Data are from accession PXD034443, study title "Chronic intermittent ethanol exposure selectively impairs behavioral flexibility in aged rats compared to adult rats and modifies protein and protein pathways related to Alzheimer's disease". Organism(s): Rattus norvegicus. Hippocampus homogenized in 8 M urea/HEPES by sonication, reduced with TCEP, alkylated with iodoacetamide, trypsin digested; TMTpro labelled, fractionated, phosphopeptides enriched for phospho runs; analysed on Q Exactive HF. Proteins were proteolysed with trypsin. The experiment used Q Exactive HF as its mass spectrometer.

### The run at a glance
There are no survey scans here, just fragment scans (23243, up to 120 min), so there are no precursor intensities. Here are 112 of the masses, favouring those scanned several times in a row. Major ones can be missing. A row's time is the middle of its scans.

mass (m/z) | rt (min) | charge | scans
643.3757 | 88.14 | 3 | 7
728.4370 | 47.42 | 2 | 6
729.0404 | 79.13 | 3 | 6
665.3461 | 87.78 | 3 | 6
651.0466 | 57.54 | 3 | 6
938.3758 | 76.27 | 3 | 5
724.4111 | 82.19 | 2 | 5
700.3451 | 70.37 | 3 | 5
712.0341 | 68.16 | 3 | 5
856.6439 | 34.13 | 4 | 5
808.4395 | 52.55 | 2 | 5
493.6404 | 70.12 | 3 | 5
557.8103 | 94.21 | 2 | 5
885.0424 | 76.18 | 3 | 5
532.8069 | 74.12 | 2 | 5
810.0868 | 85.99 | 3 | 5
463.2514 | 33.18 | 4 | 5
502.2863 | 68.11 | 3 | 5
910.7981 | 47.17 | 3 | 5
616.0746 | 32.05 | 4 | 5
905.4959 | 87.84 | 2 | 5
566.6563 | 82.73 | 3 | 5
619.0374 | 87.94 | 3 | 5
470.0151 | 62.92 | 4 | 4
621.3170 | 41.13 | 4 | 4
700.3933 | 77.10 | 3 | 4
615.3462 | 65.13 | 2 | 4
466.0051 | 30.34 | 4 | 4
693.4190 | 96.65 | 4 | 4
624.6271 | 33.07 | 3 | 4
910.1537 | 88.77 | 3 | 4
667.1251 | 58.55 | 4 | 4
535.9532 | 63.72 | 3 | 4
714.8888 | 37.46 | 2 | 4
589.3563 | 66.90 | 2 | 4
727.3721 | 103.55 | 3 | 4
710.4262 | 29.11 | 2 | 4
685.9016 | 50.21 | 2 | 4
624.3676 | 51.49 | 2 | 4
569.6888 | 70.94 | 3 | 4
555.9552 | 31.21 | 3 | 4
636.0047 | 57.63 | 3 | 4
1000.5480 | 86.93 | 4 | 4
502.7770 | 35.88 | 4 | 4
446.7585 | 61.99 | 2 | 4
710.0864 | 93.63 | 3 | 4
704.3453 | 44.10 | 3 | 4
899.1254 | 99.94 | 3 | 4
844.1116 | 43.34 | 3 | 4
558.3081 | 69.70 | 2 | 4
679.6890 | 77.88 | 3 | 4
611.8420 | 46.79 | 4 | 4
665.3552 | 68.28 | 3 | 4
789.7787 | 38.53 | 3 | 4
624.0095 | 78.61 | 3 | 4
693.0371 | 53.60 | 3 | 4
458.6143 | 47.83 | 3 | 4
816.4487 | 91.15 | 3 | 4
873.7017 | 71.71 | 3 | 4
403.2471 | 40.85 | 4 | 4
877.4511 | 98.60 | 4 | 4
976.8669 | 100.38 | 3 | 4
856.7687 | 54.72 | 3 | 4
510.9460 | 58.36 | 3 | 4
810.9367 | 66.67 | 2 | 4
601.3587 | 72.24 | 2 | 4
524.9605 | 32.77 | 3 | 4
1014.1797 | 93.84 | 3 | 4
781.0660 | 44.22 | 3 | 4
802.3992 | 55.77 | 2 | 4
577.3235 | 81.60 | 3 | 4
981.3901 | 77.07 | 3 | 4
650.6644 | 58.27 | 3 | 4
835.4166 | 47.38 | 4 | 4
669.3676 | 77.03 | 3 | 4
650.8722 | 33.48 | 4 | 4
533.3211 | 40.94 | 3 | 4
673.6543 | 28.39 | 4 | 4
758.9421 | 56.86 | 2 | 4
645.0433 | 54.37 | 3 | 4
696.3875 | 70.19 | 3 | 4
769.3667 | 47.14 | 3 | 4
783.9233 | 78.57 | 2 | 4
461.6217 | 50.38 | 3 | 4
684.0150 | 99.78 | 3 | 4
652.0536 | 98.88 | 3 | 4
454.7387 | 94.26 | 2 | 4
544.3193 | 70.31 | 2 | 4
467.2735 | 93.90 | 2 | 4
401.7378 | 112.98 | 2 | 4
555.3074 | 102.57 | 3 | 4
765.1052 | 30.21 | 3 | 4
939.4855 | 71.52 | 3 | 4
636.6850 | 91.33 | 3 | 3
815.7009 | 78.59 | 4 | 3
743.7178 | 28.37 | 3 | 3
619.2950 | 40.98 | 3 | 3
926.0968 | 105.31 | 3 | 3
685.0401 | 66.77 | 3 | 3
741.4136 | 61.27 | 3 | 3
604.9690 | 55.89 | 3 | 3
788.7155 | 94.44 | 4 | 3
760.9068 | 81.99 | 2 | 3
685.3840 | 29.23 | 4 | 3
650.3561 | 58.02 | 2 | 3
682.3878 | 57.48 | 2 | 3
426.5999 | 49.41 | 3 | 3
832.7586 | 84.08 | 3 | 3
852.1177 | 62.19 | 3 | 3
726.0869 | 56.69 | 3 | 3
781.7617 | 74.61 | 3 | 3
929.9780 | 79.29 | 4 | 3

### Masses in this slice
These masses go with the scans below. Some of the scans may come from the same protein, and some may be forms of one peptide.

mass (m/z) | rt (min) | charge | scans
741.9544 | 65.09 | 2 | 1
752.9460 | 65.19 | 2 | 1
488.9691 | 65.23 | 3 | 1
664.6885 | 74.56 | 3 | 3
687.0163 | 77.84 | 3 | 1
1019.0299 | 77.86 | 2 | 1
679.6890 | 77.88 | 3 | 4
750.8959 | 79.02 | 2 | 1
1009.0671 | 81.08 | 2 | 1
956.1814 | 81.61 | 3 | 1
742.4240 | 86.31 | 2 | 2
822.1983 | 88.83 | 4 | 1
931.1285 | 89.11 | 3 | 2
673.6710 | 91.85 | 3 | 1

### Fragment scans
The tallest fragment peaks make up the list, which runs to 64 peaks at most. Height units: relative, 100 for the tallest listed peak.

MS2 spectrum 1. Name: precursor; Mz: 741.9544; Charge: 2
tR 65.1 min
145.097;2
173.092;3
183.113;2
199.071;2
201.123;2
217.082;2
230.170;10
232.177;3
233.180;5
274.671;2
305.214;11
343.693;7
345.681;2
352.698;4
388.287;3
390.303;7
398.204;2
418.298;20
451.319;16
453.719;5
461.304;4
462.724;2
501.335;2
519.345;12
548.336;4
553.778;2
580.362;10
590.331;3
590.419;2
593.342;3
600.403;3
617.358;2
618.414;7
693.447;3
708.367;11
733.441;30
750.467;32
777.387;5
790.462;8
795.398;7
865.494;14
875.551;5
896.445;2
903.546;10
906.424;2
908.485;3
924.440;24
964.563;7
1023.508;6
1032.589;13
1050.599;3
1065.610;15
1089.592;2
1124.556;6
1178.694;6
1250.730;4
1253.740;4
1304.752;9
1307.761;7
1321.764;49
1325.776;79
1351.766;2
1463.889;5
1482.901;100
Peptide call: [TMTpro]-LTVDGLEK[TMTpro], 99%
Peak identities:
tag ion 305.214
a1 390.303
b1 418.298
y1 451.319
b2-H2O 501.335
b2 519.345
y2 580.362
a3 590.419
b3-H2O 600.403
b3 618.414
y3 693.447
b4 733.441
y4 750.467
b5 790.462
y5 865.494
a6 875.551
b6 903.546
y6 964.563
b7 1032.589
y7 1065.610
prec 1482.901

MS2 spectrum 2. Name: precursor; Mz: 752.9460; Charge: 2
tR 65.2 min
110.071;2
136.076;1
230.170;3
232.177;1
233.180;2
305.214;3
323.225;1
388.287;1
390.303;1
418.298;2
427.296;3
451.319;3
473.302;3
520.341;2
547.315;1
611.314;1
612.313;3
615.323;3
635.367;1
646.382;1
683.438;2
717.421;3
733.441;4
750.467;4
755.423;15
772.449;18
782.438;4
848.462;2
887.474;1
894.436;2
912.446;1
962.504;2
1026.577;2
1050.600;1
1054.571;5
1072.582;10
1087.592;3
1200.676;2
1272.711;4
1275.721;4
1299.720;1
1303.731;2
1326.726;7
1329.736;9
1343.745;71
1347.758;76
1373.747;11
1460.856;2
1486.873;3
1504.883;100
Peptide call: [TMTpro]-LTVDGLEK[TMTpro] plus a sodium ion in place of a proton (+21.982 Da), site not determined, 40%
Peak identities:
tag ion 305.214
a1 390.303
b1 418.298
y1 451.319
b4 733.441
y4-NH3 755.423
y4 772.449
y5 887.474
a7 1026.577
b7 1054.571
y7 1087.592
prec 1504.883

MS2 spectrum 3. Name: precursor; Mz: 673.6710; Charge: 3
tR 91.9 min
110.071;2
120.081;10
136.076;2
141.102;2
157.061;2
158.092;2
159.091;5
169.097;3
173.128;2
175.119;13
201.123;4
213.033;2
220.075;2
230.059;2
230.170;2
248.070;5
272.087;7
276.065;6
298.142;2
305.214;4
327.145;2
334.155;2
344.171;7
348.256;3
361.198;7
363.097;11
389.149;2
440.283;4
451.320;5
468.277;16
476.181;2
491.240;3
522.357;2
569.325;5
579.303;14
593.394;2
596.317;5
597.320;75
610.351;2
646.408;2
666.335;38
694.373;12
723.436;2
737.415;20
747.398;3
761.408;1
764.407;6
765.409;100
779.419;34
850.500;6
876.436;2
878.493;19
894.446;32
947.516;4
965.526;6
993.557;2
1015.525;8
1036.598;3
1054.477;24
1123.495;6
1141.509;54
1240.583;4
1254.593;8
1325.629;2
Peptide call: [TMTpro]-YEPAISC[Carbamidomethyl]DLSAFWR, 99%
Peak identities:
immonium F 120.081
immonium Y 136.076
int(PA-CO) 141.102
y1-NH3 158.092
immonium W 159.091
int(PA) 169.097
int(IS-CO) 173.128
y1 175.119
int(IS) 201.123
int(SC[Carbamidomethyl]-CO) 220.075
int(SC[Carbamidomethyl]-H2O) 230.059
int(SC[Carbamidomethyl]) 248.070
int(C[Carbamidomethyl]D) 276.065
tag ion 305.214
int(FW) 334.155
y2-NH3 344.171
y2 361.198
int(SC[Carbamidomethyl]D) 363.097
int(C[Carbamidomethyl]DL) 389.149
a1 440.283
b1 468.277
int(ISC[Carbamidomethyl]D) 476.181
y3-NH3 491.240
a2 569.325
y4 579.303
b2 597.320
y5 666.335
b3 694.373
a4 737.415
b4-H2O 747.398
y6-H2O 761.408
b4 765.409
y6 779.419
a5 850.500
y7-H2O 876.436
b5 878.493
y7 894.446
b6-H2O 947.516
b6 965.526
y8 1054.477
y9-H2O 1123.495
y9 1141.509
b8 1240.583
y10 1254.593
y11 1325.629

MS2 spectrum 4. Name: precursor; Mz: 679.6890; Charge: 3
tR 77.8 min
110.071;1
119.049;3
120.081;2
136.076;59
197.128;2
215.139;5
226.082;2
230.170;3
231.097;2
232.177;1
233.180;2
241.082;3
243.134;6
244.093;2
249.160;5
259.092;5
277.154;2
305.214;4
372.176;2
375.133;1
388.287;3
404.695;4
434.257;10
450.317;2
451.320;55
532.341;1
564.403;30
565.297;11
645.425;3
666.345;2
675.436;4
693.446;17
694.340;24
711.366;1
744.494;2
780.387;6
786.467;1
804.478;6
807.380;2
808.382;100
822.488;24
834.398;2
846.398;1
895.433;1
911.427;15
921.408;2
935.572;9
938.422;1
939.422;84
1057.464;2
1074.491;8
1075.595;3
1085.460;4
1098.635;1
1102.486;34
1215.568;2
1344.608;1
Peptide call: [TMTpro]-EMENMYIEELK[TMTpro], 99%
Peak identities:
immonium Y 136.076
int(IE-CO) 215.139
int(EN-H2O) 226.082
int(EE-CO) 231.097
int(EE-H2O) 241.082
int(IE) 243.134
int(EN) 244.093
int(YI-CO) 249.160
int(EE) 259.092
int(YI) 277.154
tag ion 305.214
int(IEE) 372.176
int(MEN) 375.133
b1 434.257
y1 451.320
y2 564.403
b2 565.297
a3 666.345
y3-H2O 675.436
y3 693.446
b3 694.340
a4 780.387
y4-H2O 804.478
b4 808.382
y4 822.488
a5 911.427
b5-H2O 921.408
y5 935.572
b5 939.422
a6 1074.491
b6-NH3 1085.460
y6 1098.635
b6 1102.486
b7 1215.568
b8 1344.608

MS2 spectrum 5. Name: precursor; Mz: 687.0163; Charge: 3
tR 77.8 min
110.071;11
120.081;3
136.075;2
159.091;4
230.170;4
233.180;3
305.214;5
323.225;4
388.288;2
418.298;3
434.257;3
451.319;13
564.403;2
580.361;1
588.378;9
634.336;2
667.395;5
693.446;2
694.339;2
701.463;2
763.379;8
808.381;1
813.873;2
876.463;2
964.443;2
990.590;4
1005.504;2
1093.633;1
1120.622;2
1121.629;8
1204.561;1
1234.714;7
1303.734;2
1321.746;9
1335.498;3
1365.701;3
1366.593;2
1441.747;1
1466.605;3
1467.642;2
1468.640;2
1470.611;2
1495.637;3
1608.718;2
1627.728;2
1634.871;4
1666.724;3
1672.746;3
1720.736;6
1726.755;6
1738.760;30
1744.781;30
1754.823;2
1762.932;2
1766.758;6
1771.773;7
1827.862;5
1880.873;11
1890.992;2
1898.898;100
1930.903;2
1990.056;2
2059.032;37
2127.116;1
Peptide call: [TMTpro]-EMENMYIEELK[TMTpro], carrying a sodium ion in place of a proton (+21.982 Da) at an undetermined site, 40%
Peak identities:
immonium Y 136.075
tag ion 305.214
b1 434.257
y1 451.319
y2 564.403
y3 693.446
b3 694.339
b4 808.381
y6 1120.622
y8 1365.701
b8 1366.593
a9 1467.642
a9 iso1 1468.640
b9 1495.637
b10 1608.718
prec 2059.032

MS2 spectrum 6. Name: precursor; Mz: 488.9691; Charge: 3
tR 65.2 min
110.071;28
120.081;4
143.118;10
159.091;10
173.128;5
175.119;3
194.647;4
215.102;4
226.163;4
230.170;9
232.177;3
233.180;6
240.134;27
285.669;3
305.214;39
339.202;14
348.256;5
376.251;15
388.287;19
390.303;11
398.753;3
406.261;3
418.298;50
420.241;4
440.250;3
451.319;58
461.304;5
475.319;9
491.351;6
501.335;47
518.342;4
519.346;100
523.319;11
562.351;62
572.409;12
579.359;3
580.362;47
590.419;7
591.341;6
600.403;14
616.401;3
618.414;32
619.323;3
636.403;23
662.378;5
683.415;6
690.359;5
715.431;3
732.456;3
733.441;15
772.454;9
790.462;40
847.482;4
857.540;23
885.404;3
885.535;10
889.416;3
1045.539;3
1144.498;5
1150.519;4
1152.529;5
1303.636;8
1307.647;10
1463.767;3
Peptide call: [TMTpro]-LTVDGLE[Dehydrated]K[TMTpro], 15%; [TMTpro]-LTVD[Dehydrated]GLEK[TMTpro], 10%
Peak identities, assuming the first:
int(VD) 215.102
y1^2 226.163
tag ion 305.214
a1 390.303
b1 418.298
y1 451.319
a2 491.351
b2-H2O 501.335
b2 519.346
y2 562.351
a3 590.419
b3-H2O 600.403
b3 618.414
b4-H2O 715.431
y4 732.456
b4 733.441
b5-H2O 772.454
b5 790.462
y5 847.482
b6-H2O 885.535

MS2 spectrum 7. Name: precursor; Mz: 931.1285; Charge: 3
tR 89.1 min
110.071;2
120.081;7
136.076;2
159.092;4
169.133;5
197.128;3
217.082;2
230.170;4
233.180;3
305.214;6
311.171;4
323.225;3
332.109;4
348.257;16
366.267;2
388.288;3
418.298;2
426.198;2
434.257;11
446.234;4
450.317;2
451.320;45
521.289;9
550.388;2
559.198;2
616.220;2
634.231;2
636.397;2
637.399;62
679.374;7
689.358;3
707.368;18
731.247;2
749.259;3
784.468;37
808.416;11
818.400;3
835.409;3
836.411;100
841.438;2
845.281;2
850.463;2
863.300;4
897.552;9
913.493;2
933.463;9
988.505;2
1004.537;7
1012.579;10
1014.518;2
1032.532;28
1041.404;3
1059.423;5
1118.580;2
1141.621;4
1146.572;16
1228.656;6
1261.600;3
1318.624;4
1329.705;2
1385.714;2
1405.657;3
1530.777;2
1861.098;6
Peptide call: [TMTpro]-ESWEPVNN[Deamidated]GSGTSEDLFWK[TMTpro], 99%
Peak identities:
immonium F 120.081
immonium W 159.092
int(PV-CO) 169.133
int(PV) 197.128
int(SE) 217.082
tag ion 305.214
int(PVN) 311.171
int(SED) 332.109
int(PVNN[Deamidated]) 426.198
b1 434.257
y1 451.320
b2 521.289
y2 637.399
a3 679.374
b3-H2O 689.358
b3 707.368
y3 784.468
a4 808.416
b4-H2O 818.400
b4 836.411
y4 897.552
b5 933.463
a6 1004.537
y5 1012.579
b6-H2O 1014.518
b6 1032.532
a7 1118.580
y6 1141.621
b7 1146.572
y7 1228.656
b8 1261.600
b9 1318.624
y8 1329.705
b10 1405.657
y11 1530.777

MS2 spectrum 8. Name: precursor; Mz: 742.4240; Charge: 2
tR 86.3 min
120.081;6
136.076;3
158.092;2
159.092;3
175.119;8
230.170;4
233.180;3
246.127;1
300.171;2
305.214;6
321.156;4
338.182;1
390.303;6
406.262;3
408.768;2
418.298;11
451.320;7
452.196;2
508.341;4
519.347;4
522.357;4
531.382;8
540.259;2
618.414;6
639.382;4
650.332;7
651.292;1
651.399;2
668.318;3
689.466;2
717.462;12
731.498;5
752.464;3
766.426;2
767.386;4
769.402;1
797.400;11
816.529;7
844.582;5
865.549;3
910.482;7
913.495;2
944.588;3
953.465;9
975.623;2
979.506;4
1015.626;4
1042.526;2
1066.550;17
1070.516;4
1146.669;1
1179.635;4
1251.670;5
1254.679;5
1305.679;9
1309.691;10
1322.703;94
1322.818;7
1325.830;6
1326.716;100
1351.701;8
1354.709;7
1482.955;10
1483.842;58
Peptide call: [TMTpro]-ILWVQAMYR, 99%
Peak identities:
immonium Y 136.076
y1-NH3 158.092
immonium W 159.092
y1 175.119
tag ion 305.214
y2-NH3 321.156
y2 338.182
a1 390.303
b1 418.298
y3-NH3 452.196
b2 531.382
y4 540.259
y5-NH3 651.292
y5 668.318
a3 689.466
b3 717.462
y6 767.386
b4 816.529
b5 944.588
y7 953.465
b6 1015.626
y8 1066.550
b7 1146.669
prec 1483.842
Probably mixed in: [TMTpro]-TLVLLMGK[TMTpro], 2+, precursor 741.98. Ions: y1 451.320, y2 508.341, b2 519.347, b3 618.414, y3 639.382, b4 731.498, y4 752.464, b5 844.582, y5 865.549, b6 975.623

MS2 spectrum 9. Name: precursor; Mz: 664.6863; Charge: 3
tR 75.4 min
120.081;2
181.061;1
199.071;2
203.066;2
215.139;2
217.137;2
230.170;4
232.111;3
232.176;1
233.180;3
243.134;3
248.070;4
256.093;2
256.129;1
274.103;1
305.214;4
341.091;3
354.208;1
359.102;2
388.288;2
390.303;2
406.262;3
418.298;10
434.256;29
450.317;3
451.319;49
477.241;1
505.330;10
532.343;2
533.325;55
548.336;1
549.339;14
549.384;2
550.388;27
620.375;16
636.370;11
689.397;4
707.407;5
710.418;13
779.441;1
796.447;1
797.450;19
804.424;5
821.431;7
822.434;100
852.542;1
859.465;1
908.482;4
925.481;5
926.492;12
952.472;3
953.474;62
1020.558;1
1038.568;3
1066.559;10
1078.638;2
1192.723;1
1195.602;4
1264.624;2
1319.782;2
Peptide call: [TMTpro]-LMASDMIESC[Carbamidomethyl]VK[TMTpro], 99%
Peak identities:
int(SD) 203.066
int(IE-CO) 215.139
int(IE) 243.134
int(SC[Carbamidomethyl]) 248.070
int(ASD-H2O) 256.093
int(ASD) 274.103
tag ion 305.214
a1 390.303
b1 418.298
y1 451.319
b2 549.339
y2 550.388
b3 620.375
b4-H2O 689.397
b4 707.407
y3 710.418
y4-H2O 779.441
y4 797.450
b5-H2O 804.424
b5 822.434
y5-H2O 908.482
a6 925.481
y5 926.492
b6 953.474
a7 1038.568
b7 1066.559
b8 1195.602
b9-H2O 1264.624

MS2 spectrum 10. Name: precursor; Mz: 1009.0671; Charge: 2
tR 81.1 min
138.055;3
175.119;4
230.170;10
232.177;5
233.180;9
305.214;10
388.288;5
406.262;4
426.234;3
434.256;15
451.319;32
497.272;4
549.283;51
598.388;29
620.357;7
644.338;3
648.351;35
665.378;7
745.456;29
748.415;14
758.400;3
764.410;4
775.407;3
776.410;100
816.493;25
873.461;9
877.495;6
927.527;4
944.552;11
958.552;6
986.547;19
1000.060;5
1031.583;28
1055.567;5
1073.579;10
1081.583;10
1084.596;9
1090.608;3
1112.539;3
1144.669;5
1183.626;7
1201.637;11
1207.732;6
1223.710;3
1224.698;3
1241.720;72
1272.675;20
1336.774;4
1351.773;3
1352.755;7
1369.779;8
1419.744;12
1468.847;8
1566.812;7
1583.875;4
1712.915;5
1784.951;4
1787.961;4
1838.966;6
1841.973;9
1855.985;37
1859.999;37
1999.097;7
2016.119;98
Peptide call: [TMTpro]-EDVQPLSQAFFK[TMTpro], 99%
Peak identities:
tag ion 305.214
a1 406.262
int(QPLS) 426.234
b1 434.256
y1 451.319
int(PLSQA) 497.272
b2 549.283
y2 598.388
a3 620.357
int(PLSQAF) 644.338
b3 648.351
y3 745.456
a4 748.415
b4-H2O 758.400
b4 776.410
y4 816.493
b5 873.461
y5-NH3 927.527
y5 944.552
a6 958.552
b6 986.547
prec-H2O^2 1000.060
y6 1031.583
b7-H2O 1055.567
b7 1073.579
y7 1144.669
b8-H2O 1183.626
b8 1201.637
y8-H2O 1223.710
y8-NH3 1224.698
y8 1241.720
b9 1272.675
y9-H2O 1351.773
y9-NH3 1352.755
y9 1369.779
b10 1419.744
y10 1468.847
b11 1566.812
y11 1583.875

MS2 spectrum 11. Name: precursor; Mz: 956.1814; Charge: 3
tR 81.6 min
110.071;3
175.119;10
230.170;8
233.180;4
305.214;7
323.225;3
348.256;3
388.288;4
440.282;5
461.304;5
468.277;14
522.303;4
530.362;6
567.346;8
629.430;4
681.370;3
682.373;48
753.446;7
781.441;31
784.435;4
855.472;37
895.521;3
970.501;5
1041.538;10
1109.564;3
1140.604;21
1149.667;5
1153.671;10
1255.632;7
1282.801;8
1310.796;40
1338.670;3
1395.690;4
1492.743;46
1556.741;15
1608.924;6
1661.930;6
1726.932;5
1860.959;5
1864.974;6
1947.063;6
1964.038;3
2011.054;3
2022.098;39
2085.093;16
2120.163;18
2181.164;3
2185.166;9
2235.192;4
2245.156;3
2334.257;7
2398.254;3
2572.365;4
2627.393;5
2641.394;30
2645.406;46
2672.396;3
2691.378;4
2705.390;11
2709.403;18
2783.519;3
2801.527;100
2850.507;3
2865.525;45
Peptide call: [TMTpro]-YVDVPK[TMTpro]PGM[Oxidation]DVADAYVTFVR, 99%
Peak identities:
y1 175.119
tag ion 305.214
a1 440.282
b1 468.277
y4 522.303
b2 567.346
int(VPK[TMTpro]) 629.430
b3 682.373
a4 753.446
b4 781.441
y6 784.435
y7 855.472
y8 970.501
y9 1041.538
y10 1140.604
y11 1255.632
a6 1282.801
b6 1310.796
y12-CH4SO 1338.670
y13-CH4SO 1395.690
y14-CH4SO 1492.743
y14 1556.741
b10 1726.932
y16-CH4SO 2022.098
y17 2185.166

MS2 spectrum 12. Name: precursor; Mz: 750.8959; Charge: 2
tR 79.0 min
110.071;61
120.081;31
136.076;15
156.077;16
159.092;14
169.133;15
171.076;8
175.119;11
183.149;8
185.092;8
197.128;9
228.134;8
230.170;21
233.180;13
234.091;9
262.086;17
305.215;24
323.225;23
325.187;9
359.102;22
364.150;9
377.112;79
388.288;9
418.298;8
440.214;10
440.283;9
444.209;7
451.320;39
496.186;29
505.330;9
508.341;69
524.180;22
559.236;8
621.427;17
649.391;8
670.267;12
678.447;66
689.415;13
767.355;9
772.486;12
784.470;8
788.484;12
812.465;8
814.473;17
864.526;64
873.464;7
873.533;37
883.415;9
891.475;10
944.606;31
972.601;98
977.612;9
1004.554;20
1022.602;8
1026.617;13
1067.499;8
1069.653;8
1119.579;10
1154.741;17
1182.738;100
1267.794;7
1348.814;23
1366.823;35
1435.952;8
Peptide call: unidentified

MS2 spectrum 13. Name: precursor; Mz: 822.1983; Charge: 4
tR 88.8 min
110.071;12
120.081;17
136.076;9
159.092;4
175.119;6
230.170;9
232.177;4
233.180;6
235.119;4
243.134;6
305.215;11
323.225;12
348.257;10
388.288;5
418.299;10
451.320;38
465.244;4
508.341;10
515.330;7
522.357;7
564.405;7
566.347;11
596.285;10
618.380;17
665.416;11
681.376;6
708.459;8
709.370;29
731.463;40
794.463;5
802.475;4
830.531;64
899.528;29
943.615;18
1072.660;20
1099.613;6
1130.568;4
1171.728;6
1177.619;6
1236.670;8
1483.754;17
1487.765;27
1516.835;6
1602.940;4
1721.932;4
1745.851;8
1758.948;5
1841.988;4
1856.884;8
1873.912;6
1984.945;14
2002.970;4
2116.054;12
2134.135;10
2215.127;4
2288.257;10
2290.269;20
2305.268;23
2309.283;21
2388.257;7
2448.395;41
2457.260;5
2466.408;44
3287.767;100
Peptide call: [TMTpro]-LAELVIEVLQQNEEHHAEPHVDK[TMTpro], 99%
Peak identities:
immonium H 110.071
tag ion 305.215
b1 418.299
y1 451.320
y2 566.347
b3 618.380
y3 665.416
b4 731.463
y4 802.475
b5 830.531
y5 899.528
b6 943.615
b7 1072.660
y7 1099.613
b8 1171.728
y8 1236.670
y12 1745.851
y13-NH3 1856.884
y13 1873.912
y14-NH3 1984.945

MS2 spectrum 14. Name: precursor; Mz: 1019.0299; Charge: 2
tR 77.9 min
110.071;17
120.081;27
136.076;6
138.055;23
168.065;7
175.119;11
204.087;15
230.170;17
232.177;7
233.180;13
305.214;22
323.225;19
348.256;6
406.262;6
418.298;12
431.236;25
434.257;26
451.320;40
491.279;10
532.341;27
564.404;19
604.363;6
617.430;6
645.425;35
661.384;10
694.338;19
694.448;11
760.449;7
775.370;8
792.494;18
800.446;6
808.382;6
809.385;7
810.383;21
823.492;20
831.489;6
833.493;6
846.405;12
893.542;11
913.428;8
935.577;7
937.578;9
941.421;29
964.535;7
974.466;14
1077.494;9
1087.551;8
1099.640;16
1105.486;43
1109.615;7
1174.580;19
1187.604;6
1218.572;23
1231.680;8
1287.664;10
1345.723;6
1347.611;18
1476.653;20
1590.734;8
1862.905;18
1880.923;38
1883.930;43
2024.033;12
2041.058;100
The same neutral mass as scan 4, at another charge and at about the same time. Shared peaks include scan 4's b1, b3, b4, y1, y2 and y5.
Peptide call: [TMTpro]-EMENMYIEELK[TMTpro], 90%
Peak identities:
immonium Y 136.076
tag ion 305.214
a1 406.262
b1 434.257
y1 451.320
y2 564.404
b3 694.338
b4 808.382
y5 935.577

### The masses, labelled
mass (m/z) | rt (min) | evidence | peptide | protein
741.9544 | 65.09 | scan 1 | [TMTpro]-LTVDGLEK[TMTpro] | Mapre3
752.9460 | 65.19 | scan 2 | [TMTpro]-LTVDGLEK[TMTpro], carrying a sodium ion in place of a proton (+21.982 Da) at an undetermined site (only a guess) | Mapre3, if the peptide is right
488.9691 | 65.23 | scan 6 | [TMTpro]-LTVDGLE[Dehydrated]K[TMTpro] (only a guess) | Mapre3, if the peptide is right
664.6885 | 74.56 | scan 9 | [TMTpro]-LMASDMIESC[Carbamidomethyl]VK[TMTpro] | Cadps
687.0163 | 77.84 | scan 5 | [TMTpro]-EMENMYIEELK[TMTpro] + a sodium ion in place of a proton (+21.982 Da) (site open) (only a guess) | Cadps, if the peptide is right
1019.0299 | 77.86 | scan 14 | [TMTpro]-EMENMYIEELK[TMTpro] | Cadps
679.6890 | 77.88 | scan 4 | [TMTpro]-EMENMYIEELK[TMTpro] | Cadps
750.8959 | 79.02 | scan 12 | unassigned | -
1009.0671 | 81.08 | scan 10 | [TMTpro]-EDVQPLSQAFFK[TMTpro] | Abca8a
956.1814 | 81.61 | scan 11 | [TMTpro]-YVDVPK[TMTpro]PGM[Oxidation]DVADAYVTFVR | Cadps
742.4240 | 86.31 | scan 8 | [TMTpro]-ILWVQAMYR | Cadps
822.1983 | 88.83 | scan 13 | [TMTpro]-LAELVIEVLQQNEEHHAEPHVDK[TMTpro] | a variant or close relative of Cadps
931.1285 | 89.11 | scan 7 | [TMTpro]-ESWEPVNN[Deamidated]GSGTSEDLFWK[TMTpro] | Cadps
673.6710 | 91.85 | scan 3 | [TMTpro]-YEPAISC[Carbamidomethyl]DLSAFWR | Abca8a

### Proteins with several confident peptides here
- Scans 3 and 10: 2 peptides of ATP-binding cassette, subfamily A (ABC1), member 8a (Abca8a, D3ZCF8). These scans cover residues 170-183 and 1559-1570 of its 1624 residues.
- Scans 4, 7, 8, 9, 11, 13 and 14: 6 peptides of Calcium-dependent secretion activator 1 (Cadps, Q62717) or of its close relatives. Scan 5 may belong here too.